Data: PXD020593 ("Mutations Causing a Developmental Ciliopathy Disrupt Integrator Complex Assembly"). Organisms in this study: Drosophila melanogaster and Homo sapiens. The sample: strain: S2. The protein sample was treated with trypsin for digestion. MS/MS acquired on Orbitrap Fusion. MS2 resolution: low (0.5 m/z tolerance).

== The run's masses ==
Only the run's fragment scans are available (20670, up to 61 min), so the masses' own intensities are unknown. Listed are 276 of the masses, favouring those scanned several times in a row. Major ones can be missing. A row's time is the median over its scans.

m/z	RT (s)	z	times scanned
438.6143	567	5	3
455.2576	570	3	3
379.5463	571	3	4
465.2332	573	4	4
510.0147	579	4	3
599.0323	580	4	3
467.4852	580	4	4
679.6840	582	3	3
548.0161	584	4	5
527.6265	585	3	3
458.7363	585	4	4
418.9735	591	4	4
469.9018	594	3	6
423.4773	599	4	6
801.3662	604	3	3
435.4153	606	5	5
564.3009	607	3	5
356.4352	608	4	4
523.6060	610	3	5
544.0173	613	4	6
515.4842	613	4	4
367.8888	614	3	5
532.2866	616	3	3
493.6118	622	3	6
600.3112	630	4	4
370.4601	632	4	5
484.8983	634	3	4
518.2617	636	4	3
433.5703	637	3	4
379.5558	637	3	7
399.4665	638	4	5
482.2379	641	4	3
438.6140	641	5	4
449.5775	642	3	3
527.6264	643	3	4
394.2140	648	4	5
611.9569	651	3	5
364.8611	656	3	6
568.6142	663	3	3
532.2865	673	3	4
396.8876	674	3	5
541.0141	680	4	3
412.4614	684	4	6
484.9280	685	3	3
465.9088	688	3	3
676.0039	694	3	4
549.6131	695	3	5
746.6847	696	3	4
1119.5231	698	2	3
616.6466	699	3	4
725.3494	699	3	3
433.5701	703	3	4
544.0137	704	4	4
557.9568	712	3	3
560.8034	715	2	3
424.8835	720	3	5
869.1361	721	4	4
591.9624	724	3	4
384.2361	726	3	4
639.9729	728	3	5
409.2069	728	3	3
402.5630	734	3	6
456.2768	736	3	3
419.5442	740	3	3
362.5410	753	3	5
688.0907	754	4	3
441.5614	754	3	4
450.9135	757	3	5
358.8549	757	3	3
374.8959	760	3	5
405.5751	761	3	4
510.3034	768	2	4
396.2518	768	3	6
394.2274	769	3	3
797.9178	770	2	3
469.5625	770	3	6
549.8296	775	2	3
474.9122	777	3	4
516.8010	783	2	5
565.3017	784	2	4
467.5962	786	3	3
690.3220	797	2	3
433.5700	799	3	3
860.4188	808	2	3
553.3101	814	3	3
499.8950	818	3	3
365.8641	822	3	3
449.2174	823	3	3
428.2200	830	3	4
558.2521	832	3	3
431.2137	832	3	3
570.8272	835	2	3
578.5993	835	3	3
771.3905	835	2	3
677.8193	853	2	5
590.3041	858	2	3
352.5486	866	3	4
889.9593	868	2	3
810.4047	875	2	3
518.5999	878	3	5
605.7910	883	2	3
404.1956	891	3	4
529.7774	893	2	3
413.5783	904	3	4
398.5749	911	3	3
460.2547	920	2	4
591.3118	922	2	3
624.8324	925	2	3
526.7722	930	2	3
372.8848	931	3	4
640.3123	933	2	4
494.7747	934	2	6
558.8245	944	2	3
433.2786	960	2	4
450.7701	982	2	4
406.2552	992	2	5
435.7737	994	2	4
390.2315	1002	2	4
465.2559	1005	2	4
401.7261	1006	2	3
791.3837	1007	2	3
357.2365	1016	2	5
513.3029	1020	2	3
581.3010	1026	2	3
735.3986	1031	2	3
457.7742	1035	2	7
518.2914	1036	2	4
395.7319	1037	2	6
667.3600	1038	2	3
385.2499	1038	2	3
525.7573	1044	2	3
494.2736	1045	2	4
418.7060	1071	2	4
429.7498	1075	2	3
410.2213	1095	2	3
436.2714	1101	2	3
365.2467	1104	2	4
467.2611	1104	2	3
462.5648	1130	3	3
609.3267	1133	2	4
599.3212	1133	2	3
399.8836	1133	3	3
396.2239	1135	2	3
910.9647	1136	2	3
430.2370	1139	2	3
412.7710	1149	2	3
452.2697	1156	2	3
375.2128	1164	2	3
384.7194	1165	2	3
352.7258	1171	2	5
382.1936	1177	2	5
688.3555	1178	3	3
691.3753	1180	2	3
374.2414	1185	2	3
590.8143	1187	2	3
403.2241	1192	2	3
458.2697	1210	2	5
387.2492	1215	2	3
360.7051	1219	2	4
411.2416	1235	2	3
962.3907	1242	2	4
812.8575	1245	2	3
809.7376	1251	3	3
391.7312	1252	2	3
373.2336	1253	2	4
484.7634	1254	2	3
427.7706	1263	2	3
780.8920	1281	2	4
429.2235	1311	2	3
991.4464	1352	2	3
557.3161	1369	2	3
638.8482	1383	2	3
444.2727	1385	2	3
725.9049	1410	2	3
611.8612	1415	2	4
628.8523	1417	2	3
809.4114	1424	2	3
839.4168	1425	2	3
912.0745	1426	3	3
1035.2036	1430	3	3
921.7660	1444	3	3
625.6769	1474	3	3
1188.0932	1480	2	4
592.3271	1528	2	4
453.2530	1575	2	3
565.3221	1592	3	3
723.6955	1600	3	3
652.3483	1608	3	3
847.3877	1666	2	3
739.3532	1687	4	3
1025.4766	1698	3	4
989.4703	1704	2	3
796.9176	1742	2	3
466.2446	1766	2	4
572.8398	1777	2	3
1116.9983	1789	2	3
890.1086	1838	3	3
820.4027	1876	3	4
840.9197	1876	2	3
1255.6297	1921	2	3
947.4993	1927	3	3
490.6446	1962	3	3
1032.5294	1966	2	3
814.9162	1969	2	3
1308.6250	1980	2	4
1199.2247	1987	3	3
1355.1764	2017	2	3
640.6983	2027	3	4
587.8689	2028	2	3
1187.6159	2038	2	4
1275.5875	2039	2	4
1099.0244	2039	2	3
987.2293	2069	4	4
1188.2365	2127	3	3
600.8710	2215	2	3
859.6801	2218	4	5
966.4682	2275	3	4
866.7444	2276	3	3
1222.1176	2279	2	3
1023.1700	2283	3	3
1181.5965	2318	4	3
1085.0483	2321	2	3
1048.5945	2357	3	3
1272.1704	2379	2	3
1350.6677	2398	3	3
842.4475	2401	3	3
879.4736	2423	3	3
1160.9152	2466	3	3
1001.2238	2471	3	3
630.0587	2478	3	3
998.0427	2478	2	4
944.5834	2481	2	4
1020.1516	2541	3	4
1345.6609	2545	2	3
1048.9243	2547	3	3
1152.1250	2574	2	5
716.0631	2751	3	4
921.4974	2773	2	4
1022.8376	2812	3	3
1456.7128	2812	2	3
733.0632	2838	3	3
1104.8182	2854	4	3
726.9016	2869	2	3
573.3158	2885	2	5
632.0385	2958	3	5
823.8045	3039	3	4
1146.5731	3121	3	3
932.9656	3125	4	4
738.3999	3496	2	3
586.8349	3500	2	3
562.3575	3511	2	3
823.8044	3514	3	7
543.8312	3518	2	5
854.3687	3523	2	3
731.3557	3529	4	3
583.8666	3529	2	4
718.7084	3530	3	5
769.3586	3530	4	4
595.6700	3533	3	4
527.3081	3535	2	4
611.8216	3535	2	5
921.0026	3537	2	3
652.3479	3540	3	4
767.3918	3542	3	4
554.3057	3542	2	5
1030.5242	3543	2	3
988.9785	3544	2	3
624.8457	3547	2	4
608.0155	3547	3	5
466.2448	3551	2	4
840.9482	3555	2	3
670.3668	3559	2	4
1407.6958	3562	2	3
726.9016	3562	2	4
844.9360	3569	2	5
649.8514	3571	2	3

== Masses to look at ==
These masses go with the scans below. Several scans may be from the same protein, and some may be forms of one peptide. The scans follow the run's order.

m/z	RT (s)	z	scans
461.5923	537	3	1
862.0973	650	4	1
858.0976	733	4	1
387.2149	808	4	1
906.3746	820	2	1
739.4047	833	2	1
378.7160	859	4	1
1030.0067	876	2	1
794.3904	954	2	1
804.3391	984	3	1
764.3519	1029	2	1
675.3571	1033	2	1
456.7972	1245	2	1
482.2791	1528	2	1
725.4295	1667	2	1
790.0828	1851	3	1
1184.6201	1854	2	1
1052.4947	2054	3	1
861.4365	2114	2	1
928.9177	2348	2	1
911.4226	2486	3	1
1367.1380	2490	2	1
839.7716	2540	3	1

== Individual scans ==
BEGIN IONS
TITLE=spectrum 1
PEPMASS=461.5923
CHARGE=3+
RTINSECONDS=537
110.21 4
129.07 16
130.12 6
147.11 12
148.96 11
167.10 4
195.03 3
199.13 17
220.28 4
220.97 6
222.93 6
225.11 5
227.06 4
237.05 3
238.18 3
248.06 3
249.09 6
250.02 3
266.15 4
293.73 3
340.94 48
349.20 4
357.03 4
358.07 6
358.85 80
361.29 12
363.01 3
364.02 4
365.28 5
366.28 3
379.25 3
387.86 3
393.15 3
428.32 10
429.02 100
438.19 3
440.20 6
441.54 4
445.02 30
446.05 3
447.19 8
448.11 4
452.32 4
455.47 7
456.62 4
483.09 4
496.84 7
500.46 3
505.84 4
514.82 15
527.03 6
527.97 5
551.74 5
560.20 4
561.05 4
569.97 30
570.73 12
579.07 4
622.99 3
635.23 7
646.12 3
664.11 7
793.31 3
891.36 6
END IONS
Shortlist:
  LIQHVQHSHGVK	0.99
Source protein: Chronophage, isoform K (Cph, A0A499JF18)
What each peak is:
  429.02 b7++
  199.13 a2
  129.07 y1-H2O
  514.82 y9++
  361.29 b9+++
  147.11 y1
  635.23 y11++
  891.36 y8
  440.20 y4
  227.06 b2

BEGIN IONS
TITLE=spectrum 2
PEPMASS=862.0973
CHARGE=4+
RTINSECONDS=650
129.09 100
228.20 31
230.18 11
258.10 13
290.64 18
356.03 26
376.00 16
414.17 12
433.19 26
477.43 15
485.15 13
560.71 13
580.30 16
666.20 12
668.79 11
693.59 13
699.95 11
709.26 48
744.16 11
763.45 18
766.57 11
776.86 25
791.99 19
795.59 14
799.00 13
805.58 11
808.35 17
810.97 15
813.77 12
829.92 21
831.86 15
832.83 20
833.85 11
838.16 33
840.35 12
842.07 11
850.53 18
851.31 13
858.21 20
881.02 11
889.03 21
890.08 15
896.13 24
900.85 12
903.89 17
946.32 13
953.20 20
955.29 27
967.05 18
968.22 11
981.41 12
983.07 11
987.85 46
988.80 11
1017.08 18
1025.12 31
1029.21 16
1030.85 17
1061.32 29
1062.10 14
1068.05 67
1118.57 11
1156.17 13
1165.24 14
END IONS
Shortlist:
  VKQEPYDEEGVNHHQNQDDDDDEEM[+15.9949]EER	0.99
Source protein: Chronophage, isoform K (Cph, A0A499JF18)
What each peak is:
  1068.05 y8
  709.26 y5
  987.85 y24+++
  838.16 y6
  228.20 b2
  433.19 y3
  356.03 b3
  896.13 b15++
  953.20 y7
  1017.08 b17++
  763.45 b13++
  290.64 y4++
  1030.85 y25+++
  1029.21 y16++
  580.30 y4
  831.86 b14++ or b21+++
  1165.24 y9-H2O
  485.15 b4

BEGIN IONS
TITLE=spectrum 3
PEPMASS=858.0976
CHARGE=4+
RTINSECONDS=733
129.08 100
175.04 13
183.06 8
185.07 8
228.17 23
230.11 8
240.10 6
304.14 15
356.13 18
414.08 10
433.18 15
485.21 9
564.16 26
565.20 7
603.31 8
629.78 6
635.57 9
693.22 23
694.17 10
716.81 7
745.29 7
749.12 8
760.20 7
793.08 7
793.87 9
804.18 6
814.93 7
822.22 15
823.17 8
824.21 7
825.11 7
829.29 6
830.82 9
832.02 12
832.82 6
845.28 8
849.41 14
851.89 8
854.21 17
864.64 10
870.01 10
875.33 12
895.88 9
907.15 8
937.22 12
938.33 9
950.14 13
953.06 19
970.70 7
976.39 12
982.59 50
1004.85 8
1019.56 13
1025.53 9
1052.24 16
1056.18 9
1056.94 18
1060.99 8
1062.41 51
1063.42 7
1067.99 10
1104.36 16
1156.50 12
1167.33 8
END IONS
Relative to scan 2, the neutral mass is about 16.00 Da lighter. Shared peaks include scan 2's b2, b3, b4 and y3. Shifted by that mass: that scan's y4 to 564.16, y5 to 693.22, y6 to 822.22, y7 to 937.22, y8 to 1052.24.
Shortlist:
  VKQEPYDEEGVNHHQNQDDDDDEEMEER	0.99
Source protein: Chronophage, isoform K (Cph, A0A499JF18)
What each peak is:
  1062.41 y26-H2O+++ or y26-NH3+++
  982.59 y24+++
  564.16 y4
  228.17 b2
  693.22 y5
  953.06 b16++ or y15++
  356.13 b3
  1052.24 y8
  433.18 y3
  822.22 y6
  304.14 y2
  175.04 y1
  950.14 y23+++ or b24-H2O+++
  937.22 y7
  1156.50 y19++
  832.02 b14++
  875.33 y14-H2O++
  870.01 b22+++
  694.17 y5 isotope
  635.57 y15+++ or b16+++
  895.88 b15++ or y22+++
  938.33 y7 isotope
  485.21 b4
  1025.53 y25+++
  823.17 y6 isotope
  1167.33 y9
  745.29 b6
  804.18 y6-H2O

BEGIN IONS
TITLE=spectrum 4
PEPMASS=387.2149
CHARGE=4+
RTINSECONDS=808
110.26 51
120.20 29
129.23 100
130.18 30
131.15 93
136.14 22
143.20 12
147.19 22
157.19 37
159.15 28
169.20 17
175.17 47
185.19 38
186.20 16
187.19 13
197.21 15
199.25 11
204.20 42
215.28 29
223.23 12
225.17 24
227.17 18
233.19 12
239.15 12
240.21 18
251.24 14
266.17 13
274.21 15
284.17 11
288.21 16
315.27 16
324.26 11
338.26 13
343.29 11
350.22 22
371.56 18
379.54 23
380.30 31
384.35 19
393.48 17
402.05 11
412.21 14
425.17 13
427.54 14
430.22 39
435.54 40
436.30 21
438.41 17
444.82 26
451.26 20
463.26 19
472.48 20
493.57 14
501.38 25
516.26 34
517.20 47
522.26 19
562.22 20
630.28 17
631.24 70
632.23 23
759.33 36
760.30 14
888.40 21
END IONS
Shortlist:
  LQTHLVSHISPEGK	0.99
Source protein: Relative of woc, isoform C (row, A0A0B4KER0)
What each peak is:
  129.23 y1-H2O
  110.26 imm. H
  517.20 y5
  204.20 y2
  430.22 y4
  225.17 b2-NH3
  147.19 y1
  463.26 b4-NH3
  384.35 y7++
  630.28 y6
  315.27 a3 or y3-H2O
  412.21 y4-H2O
  343.29 b3

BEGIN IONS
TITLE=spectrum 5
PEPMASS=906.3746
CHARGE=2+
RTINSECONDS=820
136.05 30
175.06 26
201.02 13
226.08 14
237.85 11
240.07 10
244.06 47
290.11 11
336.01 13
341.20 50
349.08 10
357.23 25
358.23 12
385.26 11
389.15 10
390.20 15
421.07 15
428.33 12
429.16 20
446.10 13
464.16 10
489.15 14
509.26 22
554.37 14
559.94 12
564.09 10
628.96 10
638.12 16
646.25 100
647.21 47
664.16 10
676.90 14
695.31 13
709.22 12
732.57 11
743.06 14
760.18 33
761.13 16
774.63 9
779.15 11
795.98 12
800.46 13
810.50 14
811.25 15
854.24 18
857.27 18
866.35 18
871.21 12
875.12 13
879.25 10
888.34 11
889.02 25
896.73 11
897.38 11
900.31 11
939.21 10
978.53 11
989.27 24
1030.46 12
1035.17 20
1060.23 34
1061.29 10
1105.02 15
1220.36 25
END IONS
Shortlist:
  ENYGQC[+57.0215]ATQNPQMDR	0.99
Source protein: Chronophage, isoform K (Cph, A0A499JF18)
What each peak is:
  646.25 y5
  244.06 b2
  647.21 y5 isotope
  1060.23 y9
  760.18 y6
  136.05 imm. Y
  175.06 y1
  1220.36 y10
  989.27 y8
  1035.17 b9-NH3
  761.13 y6 isotope
  421.07 y3
  226.08 b2-H2O
  446.10 b4-H2O
  871.21 y7-NH3
  290.11 y2
  888.34 y7
  897.38 prec-H2O++
  389.15 b3-H2O
  464.16 b4
  564.09 a5
  1061.29 y9 isotope

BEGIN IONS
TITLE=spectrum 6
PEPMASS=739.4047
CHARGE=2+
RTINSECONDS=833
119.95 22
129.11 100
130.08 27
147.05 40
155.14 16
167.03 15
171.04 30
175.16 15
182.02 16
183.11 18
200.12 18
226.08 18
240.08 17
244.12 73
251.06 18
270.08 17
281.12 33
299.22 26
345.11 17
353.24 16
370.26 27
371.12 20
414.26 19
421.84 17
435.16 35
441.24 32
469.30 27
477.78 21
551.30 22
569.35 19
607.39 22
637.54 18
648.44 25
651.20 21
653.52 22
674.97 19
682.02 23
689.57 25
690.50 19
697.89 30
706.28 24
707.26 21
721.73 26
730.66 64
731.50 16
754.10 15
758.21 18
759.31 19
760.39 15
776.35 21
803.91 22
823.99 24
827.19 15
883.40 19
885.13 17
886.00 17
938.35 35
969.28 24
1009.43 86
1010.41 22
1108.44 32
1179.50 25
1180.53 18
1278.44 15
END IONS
Shortlist:
  KAVAVANASSSFTPK	0.99
Source protein: Relative of woc, isoform C (row, A0A0B4KER0)
What each peak is:
  129.11 y1-H2O
  1009.43 y10
  244.12 y2
  730.66 prec-H2O++
  147.05 y1
  938.35 y9
  281.12 b3-H2O
  441.24 a5
  1108.44 y11
  370.26 b4
  469.30 b5
  299.22 b3
  1179.50 y12
  119.95 imm. F
  1010.41 y10 isotope
  226.08 y2-H2O
  200.12 b2
  183.11 b2-NH3
  1180.53 y12 isotope
  345.11 y3
  182.02 b2-H2O
  353.24 b4-NH3

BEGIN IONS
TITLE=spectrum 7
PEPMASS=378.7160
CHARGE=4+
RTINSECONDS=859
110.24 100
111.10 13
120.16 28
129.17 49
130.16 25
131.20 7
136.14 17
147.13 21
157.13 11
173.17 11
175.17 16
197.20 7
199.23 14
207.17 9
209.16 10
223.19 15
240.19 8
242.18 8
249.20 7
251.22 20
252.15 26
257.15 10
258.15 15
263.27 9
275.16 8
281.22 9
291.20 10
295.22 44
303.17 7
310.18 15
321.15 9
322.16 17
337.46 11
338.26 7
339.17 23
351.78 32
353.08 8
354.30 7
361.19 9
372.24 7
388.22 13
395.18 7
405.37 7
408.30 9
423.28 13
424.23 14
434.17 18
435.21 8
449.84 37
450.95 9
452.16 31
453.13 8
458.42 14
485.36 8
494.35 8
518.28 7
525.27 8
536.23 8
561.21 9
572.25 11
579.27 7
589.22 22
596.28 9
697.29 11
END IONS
Shortlist:
  HNSLHLLTAHLQK	0.99
Source protein: Relative of woc, isoform C (row, A0A0B4KER0)
What each peak is:
  110.24 imm. H
  129.17 y1-H2O
  295.22 b5++
  449.84 b8-H2O++
  351.78 b6++
  452.16 b4
  252.15 b2
  339.17 b3
  589.22 b5
  147.13 y1
  322.16 b3-NH3
  258.15 y2-NH3
  424.23 a4
  388.22 y3
  572.25 b5-NH3
  257.15 y2-H2O
  408.30 b7++
  596.28 y5
  321.15 b3-H2O
  494.35 b9++
  453.13 b4 isotope
  275.16 y2
  525.27 y4

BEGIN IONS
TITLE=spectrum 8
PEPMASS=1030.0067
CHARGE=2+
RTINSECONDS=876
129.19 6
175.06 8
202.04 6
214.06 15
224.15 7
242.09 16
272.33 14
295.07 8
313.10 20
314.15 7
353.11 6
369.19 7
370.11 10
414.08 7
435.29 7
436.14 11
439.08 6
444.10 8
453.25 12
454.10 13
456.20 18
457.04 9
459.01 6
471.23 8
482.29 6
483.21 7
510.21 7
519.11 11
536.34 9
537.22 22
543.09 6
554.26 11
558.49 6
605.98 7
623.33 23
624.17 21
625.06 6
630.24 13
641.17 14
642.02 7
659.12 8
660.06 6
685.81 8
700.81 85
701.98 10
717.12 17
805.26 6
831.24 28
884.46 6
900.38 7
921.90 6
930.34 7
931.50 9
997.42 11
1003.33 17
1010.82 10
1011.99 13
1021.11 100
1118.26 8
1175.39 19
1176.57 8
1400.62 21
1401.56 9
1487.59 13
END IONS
Shortlist:
  QLAGTTSPGAGSTVNSSSPSPR	0.99
Source protein: Chronophage, isoform K (Cph, A0A499JF18)
What each peak is:
  1021.11 prec-H2O++
  700.81 y15++
  831.24 y8
  1400.62 y15
  313.10 b3
  1175.39 y12
  456.20 y4
  242.09 b2
  214.06 a2
  641.17 b7-H2O
  1487.59 y16
  454.10 b5-NH3
  630.24 y6
  453.25 b5-H2O
  554.26 b6-H2O
  370.11 b4
  1401.56 y15 isotope
  1176.57 y12 isotope
  175.06 y1
  295.07 b3-H2O
  471.23 b5
  659.12 b7
  642.02 b7-H2O isotope
  900.38 y20-H2O++
  930.34 y9
  224.15 b2-H2O
  353.11 b4-NH3
  439.08 y4-NH3
  884.46 b10
  543.09 y5

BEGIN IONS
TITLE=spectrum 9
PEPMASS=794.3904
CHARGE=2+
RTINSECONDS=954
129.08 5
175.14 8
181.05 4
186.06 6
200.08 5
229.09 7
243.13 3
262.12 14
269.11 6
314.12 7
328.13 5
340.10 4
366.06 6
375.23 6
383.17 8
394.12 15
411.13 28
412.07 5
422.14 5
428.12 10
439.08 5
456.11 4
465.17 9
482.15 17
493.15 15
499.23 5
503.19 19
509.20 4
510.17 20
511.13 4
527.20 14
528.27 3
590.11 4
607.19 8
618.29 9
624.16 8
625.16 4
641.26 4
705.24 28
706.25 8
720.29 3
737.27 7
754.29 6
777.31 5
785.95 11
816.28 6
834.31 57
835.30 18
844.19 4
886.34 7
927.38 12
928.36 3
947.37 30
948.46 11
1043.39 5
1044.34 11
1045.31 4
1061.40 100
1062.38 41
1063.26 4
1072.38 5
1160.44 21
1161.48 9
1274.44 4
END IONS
Shortlist:
  AGANNVNIESDQISR	0.99
Source protein: Serine/threonine-protein kinase polo (polo, P52304)
What each peak is:
  1061.40 y9
  834.31 y7
  1062.38 y9 isotope
  947.37 y8
  705.24 y6
  411.13 b5-NH3
  1160.44 y10
  510.17 b6-NH3
  503.19 y4
  835.30 y7 isotope
  262.12 y2
  527.20 b6
  948.46 y8 isotope
  1044.34 y9-NH3
  428.12 b5
  465.17 y8-H2O++
  618.29 y5
  1161.48 y10 isotope
  706.25 y6 isotope
  175.14 y1
  624.16 b7-NH3
  314.12 b4
  737.27 b8-NH3
  754.29 b8
  816.28 y7-H2O
  375.23 y3
  200.08 b3
  129.08 b2
  412.07 b5-NH3 isotope
  1043.39 y9-H2O
  499.23 a6
  1045.31 y9-NH3 isotope
  625.16 b7-NH3 isotope
  1274.44 y11
  641.26 b7
  511.13 b6-NH3 isotope
  509.20 b6-H2O
  528.27 b6 isotope

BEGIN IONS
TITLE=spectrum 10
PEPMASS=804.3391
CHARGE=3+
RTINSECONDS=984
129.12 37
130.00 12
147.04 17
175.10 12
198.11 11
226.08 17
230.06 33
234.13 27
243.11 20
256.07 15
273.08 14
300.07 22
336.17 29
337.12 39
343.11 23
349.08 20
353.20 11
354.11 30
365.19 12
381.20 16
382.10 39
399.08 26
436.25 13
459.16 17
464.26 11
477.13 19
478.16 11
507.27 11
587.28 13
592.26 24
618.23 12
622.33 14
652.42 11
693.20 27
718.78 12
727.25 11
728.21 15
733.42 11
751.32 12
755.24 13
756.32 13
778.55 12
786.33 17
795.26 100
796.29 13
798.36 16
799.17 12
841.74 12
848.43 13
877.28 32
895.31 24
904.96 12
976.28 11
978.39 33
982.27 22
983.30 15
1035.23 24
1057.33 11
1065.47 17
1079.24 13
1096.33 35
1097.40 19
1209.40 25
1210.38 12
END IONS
Shortlist:
  NKDIQEEEADEDEDEDAAFAK	0.99
Source protein: Protein HBS1 (HBS1, Q9W074)
What each peak is:
  129.12 y1-H2O
  978.39 y9-NH3
  895.31 b15++
  300.07 b5++
  243.11 b2
  147.04 y1
  226.08 b2-NH3
  798.36 prec-H2O+++
  728.21 b6
  622.33 y6
  436.25 y4
  848.43 y8-H2O
  751.32 y7
  365.19 y3
  507.27 y5
  733.42 y7-H2O
  1057.33 b9

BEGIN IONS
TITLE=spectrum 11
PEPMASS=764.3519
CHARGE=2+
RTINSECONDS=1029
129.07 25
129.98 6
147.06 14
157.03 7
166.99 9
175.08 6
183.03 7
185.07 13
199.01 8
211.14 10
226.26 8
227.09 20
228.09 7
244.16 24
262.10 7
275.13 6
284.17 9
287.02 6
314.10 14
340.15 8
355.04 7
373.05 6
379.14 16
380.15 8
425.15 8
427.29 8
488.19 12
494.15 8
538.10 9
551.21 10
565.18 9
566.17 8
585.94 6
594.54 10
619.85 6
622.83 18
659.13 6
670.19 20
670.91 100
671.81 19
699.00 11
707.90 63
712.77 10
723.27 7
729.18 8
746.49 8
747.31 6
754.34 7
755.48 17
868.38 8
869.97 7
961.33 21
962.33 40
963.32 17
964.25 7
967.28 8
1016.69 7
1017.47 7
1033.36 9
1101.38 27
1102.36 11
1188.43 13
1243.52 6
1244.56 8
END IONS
Shortlist:
  IPESPC[+57.0215]DQIDEPK	0.99
Source protein: LD23835p (BubR1, Q7KN56)
What each peak is:
  707.90 y12++
  1101.38 y9
  129.07 y1-H2O
  244.16 y2
  227.09 y2-NH3
  755.48 prec-H2O++
  147.06 y1
  1188.43 y10
  488.19 y4
  1102.36 y9 isotope
  699.00 y12-H2O++
  551.21 y9++
  211.14 b2
  427.29 b4
  340.15 b3
  226.26 y2-H2O
  183.03 a2
  373.05 y3

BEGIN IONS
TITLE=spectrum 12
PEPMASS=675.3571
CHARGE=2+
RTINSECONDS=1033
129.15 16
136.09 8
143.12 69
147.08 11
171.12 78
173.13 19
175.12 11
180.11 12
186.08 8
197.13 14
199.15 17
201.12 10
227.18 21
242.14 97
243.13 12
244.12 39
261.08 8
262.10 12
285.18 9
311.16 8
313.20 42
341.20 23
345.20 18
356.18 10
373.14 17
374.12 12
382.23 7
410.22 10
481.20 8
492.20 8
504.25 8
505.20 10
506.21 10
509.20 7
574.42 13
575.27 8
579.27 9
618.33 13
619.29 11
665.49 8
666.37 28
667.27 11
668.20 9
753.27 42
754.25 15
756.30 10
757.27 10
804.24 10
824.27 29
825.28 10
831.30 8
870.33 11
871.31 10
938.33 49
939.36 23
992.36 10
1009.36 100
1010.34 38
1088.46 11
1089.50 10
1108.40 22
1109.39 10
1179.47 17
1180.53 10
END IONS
Against scan 6, the neutral mass is about 128.10 Da lighter. Recurring here: that scan's y1, y2, y3, y9, y10, y11 and y12. Moved by the same mass: that scan's b3 to 171.12 (b2 here), b4 to 242.14 (b3 here), b5 to 341.20 (b4 here).
Shortlist:
  AVAVANASSSFTPK	0.99
Source protein: Relative of woc, isoform C (row, A0A0B4KER0)
What each peak is:
  1009.36 y10
  242.14 b3
  171.12 b2
  143.12 a2
  938.33 y9
  753.27 y7
  313.20 a4
  244.12 y2
  1010.34 y10 isotope
  824.27 y8
  939.36 y9 isotope
  341.20 b4
  1108.40 y11
  345.20 y3
  1179.47 y12
  754.25 y7 isotope
  147.08 y1
  1088.46 b12-H2O
  825.28 y8 isotope
  992.36 y10-NH3
  505.20 y10++
  1180.53 y12 isotope
  1109.39 y11 isotope
  579.27 y5
  492.20 y4
  509.20 b6-NH3

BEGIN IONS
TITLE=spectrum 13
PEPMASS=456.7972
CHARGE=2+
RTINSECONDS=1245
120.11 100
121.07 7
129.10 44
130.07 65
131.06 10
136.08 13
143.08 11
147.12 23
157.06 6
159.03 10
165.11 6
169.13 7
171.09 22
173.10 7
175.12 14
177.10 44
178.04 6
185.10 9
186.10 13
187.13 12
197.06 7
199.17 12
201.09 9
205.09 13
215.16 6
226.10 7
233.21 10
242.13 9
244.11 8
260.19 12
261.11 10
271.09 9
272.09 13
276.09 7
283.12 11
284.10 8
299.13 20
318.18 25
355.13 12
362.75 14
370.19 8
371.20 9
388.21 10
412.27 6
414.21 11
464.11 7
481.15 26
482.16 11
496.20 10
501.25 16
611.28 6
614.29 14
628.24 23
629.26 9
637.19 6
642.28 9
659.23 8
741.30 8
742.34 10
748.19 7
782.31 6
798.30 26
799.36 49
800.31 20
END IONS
Shortlist:
  IGQLLQIK	0.99
Source protein: RT01152p (CG31160, A0AVX5)
What each peak is:
  130.07 y1-NH3
  799.36 y7
  129.10 y1-H2O
  147.12 y1
  171.09 b2
  800.31 y7 isotope
  299.13 b3
  501.25 y4
  614.29 y5
  260.19 y2
  143.08 a2
  742.34 y6
  388.21 y3
  271.09 a3
  242.13 y2-H2O
  371.20 y3-NH3
  370.19 y3-H2O
  412.27 b4

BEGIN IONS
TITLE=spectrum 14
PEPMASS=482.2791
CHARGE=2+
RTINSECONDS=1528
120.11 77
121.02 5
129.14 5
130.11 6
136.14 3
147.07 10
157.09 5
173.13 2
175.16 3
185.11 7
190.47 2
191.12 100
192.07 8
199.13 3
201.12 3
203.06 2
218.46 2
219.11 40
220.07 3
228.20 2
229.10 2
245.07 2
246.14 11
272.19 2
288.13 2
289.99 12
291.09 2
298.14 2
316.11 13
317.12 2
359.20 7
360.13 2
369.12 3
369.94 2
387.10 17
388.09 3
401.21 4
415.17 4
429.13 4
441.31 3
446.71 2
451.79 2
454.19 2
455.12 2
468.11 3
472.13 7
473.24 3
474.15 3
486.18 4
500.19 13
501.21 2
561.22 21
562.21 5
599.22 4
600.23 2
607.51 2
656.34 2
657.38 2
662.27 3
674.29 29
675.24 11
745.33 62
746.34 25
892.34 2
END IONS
Shortlist:
  AFALSDIVK	0.99
Source protein: Chronophage, isoform K (Cph, A0A499JF18)
What each peak is:
  191.12 a2
  120.11 imm. F
  745.33 y7
  219.11 b2
  674.29 y6
  746.34 y7 isotope
  561.22 y5
  289.99 b3
  246.14 y2
  675.24 y6 isotope
  147.07 y1
  472.13 b5-H2O
  359.20 y3
  130.11 y1-NH3
  562.21 y5 isotope
  474.15 y4
  201.12 b2-H2O
  360.13 y3 isotope
  892.34 y8
  446.71 y8++

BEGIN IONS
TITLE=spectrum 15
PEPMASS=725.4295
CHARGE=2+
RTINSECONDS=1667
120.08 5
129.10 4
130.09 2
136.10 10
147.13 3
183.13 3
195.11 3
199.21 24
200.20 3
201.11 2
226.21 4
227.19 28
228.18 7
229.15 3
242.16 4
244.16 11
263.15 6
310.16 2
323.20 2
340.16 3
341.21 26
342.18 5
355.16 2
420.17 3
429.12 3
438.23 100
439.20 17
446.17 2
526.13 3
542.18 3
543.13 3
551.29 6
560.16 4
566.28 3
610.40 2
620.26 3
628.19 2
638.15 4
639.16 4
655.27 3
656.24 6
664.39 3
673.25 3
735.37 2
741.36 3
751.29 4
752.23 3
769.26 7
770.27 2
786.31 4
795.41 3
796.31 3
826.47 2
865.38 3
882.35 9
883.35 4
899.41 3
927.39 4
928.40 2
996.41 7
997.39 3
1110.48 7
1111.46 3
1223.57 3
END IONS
Shortlist:
  LLLNNSMLIPPPK	0.99
Source protein: Relative of woc, isoform C (row, A0A0B4KER0)
What each peak is:
  438.23 y4
  227.19 b2
  341.21 y3
  199.21 a2
  439.20 y4 isotope
  244.16 y2
  882.35 y8 or b8-NH3
  1110.48 y10
  996.41 y9
  769.26 b7-NH3
  129.10 y1-H2O
  786.31 b7
  655.27 b6
  340.16 b3
  997.39 y9 isotope
  795.41 y7
  147.13 y1
  1111.46 y10 isotope
  664.39 y6
  1223.57 y11
  865.38 y8-NH3
  420.17 y4-H2O
  899.41 b8
  770.27 b7-NH3 isotope
  323.20 y3-H2O

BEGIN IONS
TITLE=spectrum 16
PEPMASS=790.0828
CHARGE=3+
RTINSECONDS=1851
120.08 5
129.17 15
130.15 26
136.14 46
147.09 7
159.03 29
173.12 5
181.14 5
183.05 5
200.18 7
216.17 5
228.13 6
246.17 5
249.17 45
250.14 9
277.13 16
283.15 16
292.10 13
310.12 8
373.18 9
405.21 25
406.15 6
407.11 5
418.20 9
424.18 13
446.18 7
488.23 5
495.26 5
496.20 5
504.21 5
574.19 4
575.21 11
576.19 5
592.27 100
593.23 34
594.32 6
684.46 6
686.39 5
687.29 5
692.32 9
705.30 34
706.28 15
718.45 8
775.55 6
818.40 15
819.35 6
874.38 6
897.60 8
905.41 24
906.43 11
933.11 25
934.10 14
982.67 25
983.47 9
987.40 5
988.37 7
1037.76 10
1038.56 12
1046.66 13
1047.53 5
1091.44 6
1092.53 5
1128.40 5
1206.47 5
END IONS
Shortlist:
  LYQVATNPFKDWSILPANYK	0.99
Source protein: Relative of woc, isoform C (row, A0A0B4KER0)
What each peak is:
  592.27 y5
  136.14 imm. Y
  249.17 a2
  593.23 y5 isotope
  705.30 y6
  159.03 imm. W
  933.11 y16++
  982.67 y17++
  405.21 b3
  905.41 y8
  277.13 b2
  706.28 y6 isotope
  818.40 y7
  292.10 y2-H2O
  1046.66 y18++
  424.18 y3
  575.21 b5 or y5-NH3
  906.43 y8 isotope
  897.60 y15++
  310.12 y2
  147.09 y1
  819.35 y7 isotope
  1091.44 y9
  495.26 y4
  687.29 y6-H2O
  504.21 b4
  120.08 imm. F
  1206.47 y10
  1092.53 y9 isotope
  574.19 y5-H2O

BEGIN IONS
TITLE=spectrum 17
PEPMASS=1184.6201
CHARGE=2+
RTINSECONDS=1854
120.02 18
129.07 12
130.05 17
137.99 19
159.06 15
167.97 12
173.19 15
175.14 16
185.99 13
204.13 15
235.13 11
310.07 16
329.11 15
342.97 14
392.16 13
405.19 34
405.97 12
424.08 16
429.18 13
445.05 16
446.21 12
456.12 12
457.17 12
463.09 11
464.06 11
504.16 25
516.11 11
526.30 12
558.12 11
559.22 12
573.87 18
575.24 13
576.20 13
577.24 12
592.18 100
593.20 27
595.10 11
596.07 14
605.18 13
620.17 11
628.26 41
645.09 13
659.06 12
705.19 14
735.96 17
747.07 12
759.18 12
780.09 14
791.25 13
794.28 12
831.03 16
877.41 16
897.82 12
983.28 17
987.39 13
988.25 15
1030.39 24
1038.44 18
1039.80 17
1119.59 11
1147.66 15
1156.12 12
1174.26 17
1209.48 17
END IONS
The same neutral mass as scan 16, at another charge and at about the same time. Recurring here: that scan's b3, b4, y2, y3, y5 and y6.
Shortlist:
  LYQVATNPFKDWSILPANYK	0.90
Source protein: Relative of woc, isoform C (row, A0A0B4KER0)
What each peak is:
  592.18 y5
  405.19 b3
  593.20 y5 isotope
  504.16 b4
  120.02 imm. F
  424.08 y3
  310.07 y2
  159.06 imm. W
  705.19 y6
  575.24 b5
  129.07 y1-H2O
  558.12 b5-NH3

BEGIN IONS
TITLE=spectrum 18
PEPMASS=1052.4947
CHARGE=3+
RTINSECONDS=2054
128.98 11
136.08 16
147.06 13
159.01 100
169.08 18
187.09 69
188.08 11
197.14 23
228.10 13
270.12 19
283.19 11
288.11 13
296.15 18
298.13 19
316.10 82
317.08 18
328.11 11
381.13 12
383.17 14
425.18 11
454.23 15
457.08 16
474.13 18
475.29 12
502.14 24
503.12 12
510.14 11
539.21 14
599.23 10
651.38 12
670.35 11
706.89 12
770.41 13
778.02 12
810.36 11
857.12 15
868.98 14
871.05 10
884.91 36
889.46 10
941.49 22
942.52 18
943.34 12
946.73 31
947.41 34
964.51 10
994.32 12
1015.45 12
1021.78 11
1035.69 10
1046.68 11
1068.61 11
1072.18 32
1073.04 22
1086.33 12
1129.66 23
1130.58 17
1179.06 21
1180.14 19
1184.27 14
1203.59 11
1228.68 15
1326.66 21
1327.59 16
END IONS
Shortlist: no confident match

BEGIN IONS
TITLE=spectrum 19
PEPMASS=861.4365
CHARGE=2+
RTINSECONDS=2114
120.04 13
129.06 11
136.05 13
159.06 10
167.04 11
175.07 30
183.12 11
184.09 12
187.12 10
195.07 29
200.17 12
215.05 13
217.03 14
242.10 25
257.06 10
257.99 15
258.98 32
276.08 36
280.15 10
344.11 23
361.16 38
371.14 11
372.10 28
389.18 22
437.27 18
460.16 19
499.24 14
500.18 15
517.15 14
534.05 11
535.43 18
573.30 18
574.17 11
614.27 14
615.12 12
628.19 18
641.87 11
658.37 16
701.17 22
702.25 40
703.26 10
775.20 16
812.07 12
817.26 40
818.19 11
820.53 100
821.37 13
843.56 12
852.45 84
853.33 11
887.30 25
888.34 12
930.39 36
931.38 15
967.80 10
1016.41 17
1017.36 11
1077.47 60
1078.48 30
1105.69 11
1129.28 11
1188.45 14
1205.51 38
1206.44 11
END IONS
Shortlist:
  QM[+15.9949]IQQFLDELVWR	0.99
Source protein: Relative of woc, isoform C (row, A0A0B4KER0)
What each peak is:
  852.45 prec-H2O++
  1077.47 y8
  817.26 y6
  702.25 y5
  361.16 y2 or a3
  1205.51 y9
  276.08 b2
  930.39 y7
  258.98 b2-NH3
  1078.48 y8 isotope
  175.07 y1
  372.10 b3-NH3
  887.30 b7-H2O
  344.11 y2-NH3
  389.18 b3
  460.16 y3
  573.30 y4
  628.19 b5-NH3
  775.20 b6-NH3
  257.99 b2-H2O
  500.18 b4-NH3
  931.38 y7 isotope
  517.15 b4
  120.04 imm. F
  818.19 y6 isotope
  371.14 b3-H2O
  1206.44 y9 isotope
  159.06 imm. W
  703.26 y5 isotope

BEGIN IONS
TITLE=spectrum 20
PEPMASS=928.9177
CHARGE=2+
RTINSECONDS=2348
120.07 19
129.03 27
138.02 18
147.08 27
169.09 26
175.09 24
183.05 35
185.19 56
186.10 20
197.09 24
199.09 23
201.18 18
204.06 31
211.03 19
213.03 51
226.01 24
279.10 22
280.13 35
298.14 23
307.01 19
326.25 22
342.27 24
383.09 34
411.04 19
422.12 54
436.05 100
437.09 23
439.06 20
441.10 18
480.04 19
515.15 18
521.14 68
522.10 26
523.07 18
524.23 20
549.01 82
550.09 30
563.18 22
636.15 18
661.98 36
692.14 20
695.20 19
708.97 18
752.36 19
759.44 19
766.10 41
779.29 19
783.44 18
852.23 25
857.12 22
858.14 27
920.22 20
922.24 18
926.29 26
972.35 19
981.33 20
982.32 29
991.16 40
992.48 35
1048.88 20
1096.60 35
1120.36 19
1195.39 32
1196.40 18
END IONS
Shortlist:
  C[+39.9949]YEIIDVETDDVFAGK	0.85
Source protein: Serine/threonine-protein kinase polo (polo, P52304)
What each peak is:
  436.05 b3
  549.01 b4
  521.14 y5
  422.12 y4
  661.98 b5
  1195.39 y11
  204.06 y2
  550.09 b4 isotope
  129.03 y1-H2O
  858.14 b7-H2O
  147.08 y1
  522.10 y5 isotope
  852.23 y8
  437.09 b3 isotope
  279.10 a2
  981.33 y9
  307.01 b2
  120.07 imm. F
  1196.40 y11 isotope
  636.15 y6

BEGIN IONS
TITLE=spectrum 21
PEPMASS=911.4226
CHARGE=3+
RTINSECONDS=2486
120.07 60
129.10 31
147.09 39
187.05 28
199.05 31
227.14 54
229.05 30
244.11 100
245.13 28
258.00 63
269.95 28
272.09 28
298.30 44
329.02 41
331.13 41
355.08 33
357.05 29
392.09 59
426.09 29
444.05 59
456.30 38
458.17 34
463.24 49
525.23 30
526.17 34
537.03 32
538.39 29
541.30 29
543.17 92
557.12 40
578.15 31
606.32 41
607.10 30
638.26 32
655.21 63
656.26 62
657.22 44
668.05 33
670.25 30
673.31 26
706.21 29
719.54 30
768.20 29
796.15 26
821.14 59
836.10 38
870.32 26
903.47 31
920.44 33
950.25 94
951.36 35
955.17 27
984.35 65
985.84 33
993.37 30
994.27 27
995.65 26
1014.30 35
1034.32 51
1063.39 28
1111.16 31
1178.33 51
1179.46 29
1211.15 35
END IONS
Shortlist:
  SGGELVLPEALEDLMDLEDQDAGGMK	0.99
Source protein: FLICE-associated huge protein, isoform A (FLASH, Q7K0L8)
What each peak is:
  950.25 y9
  543.17 b6
  392.09 y4
  444.05 b5
  821.14 y8
  1178.33 y11
  463.24 y5
  331.13 b4
  147.09 y1
  951.36 y9 isotope
  1014.30 b19++
  578.15 y6
  129.10 y1-H2O
  426.09 b5-H2O
  1179.46 y11 isotope
  706.21 y7
  1063.39 y10
  272.09 b6++

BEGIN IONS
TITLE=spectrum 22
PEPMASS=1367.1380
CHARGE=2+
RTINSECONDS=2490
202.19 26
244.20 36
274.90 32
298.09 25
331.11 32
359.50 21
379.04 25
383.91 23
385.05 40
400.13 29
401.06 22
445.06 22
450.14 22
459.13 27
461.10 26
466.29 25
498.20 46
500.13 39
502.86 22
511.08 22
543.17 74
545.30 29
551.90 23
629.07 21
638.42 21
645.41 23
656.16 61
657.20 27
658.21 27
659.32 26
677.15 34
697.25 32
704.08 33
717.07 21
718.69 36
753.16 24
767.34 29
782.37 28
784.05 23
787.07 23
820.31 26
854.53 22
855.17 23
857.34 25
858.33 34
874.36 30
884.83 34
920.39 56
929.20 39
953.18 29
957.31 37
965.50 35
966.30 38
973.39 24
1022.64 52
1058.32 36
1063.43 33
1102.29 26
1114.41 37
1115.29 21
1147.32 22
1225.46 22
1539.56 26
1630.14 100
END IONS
Shortlist:
  SGGELVLPEALEDLMDLEDQDAGGMK isolated at M+1	0.40
  SRSPLPC[+57.0215]SHSDNELKC[+57.0215]FATHFNK isolated at M+1	0.10
The fragments do not clearly separate these candidates.
Source protein: FLICE-associated huge protein, isoform A (FLASH, Q7K0L8), if the peptide is right
What each peak is (top candidate):
  543.17 b6
  656.16 b7
  1063.43 y10
  331.11 b4
  657.20 b7 isotope
  202.19 b3
  753.16 b8
  445.06 y5-H2O
  854.53 a9
  638.42 b7-H2O

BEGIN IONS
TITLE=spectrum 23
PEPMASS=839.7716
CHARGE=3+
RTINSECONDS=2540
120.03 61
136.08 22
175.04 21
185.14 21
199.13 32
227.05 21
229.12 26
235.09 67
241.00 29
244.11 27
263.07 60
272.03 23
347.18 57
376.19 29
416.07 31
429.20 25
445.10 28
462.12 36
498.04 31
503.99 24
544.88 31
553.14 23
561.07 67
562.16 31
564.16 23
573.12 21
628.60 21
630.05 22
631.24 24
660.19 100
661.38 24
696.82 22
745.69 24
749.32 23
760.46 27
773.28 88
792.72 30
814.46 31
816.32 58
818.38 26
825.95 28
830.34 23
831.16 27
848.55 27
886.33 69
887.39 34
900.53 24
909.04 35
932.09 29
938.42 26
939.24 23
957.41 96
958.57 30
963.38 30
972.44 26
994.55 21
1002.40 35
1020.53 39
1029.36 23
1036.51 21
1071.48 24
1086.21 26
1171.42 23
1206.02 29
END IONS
Shortlist:
  DFIPNMISGATQADVALLVVDATR	0.99
Source protein: Protein HBS1 (HBS1, Q9W074)
What each peak is:
  660.19 y6
  957.41 y9
  773.28 y7
  886.33 y8
  235.09 a2
  561.07 y5
  120.03 imm. F
  263.07 b2
  816.32 b16++
  347.18 y3
  462.12 y4
  887.39 y8 isotope
  562.16 y5 isotope
  958.57 y9 isotope
  376.19 b3
  445.10 y4-NH3 or a4
  831.16 b7
  1086.21 b21++
  1071.48 y21++
  661.38 y6 isotope
  900.53 y18++
  1171.42 y11
  1029.36 b10-NH3
  175.04 y1

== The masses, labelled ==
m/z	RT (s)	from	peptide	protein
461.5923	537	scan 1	LIQHVQHSHGVK	Cph
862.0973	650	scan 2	VKQEPYDEEGVNHHQNQDDDDDEEM[+15.9949]EER	Cph
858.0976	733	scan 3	VKQEPYDEEGVNHHQNQDDDDDEEMEER	Cph
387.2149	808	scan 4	LQTHLVSHISPEGK	row
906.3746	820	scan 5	ENYGQC[+57.0215]ATQNPQMDR	Cph
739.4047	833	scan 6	KAVAVANASSSFTPK	row
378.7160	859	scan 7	HNSLHLLTAHLQK	row
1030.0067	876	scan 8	QLAGTTSPGAGSTVNSSSPSPR	Cph
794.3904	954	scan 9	AGANNVNIESDQISR	polo
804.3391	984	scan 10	NKDIQEEEADEDEDEDAAFAK	HBS1
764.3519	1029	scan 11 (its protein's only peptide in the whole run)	IPESPC[+57.0215]DQIDEPK	BubR1 (rests on one peptide)
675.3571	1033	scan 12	AVAVANASSSFTPK	row
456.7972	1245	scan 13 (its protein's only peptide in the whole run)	IGQLLQIK	RT01152p (A0AVX5) (rests on one peptide)
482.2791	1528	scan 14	AFALSDIVK	Cph
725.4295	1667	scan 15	LLLNNSMLIPPPK	row
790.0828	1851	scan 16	LYQVATNPFKDWSILPANYK	row
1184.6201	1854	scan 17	LYQVATNPFKDWSILPANYK	row
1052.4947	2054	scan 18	unknown	-
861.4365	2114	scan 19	QM[+15.9949]IQQFLDELVWR	row
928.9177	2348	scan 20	C[+39.9949]YEIIDVETDDVFAGK	polo
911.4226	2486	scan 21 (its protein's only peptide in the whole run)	SGGELVLPEALEDLMDLEDQDAGGMK	FLASH (rests on one peptide)
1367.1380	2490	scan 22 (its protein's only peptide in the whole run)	SGGELVLPEALEDLMDLEDQDAGGMK isolated at M+1 (only a guess)	FLASH, if the peptide is right (rests on one peptide)
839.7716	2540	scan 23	DFIPNMISGATQADVALLVVDATR	HBS1

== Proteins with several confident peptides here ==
- Scans 1, 2, 3, 5, 8 and 14: 5 peptides of Chronophage, isoform K (Cph, A0A499JF18). These scans cover residues 42-50, 62-76, 216-243, 283-294 and 620-641 of its 1254 residues.
- Scans 4, 6, 7, 12, 15, 16, 17 and 19: 7 peptides of Relative of woc, isoform C (row, A0A0B4KER0). These scans cover residues 139-153, 523-535, 569-588, 758-771, 819-831 and 944-956 of its 1301 residues.
- Scans 9 and 20: 2 peptides of Serine/threonine-protein kinase polo (polo, P52304). These scans cover residues 39-54 and 474-488 of its 576 residues.
- Scans 10 and 23: 2 peptides of Protein HBS1 (HBS1, Q9W074). These scans cover residues 59-79 and 337-360 of its 670 residues.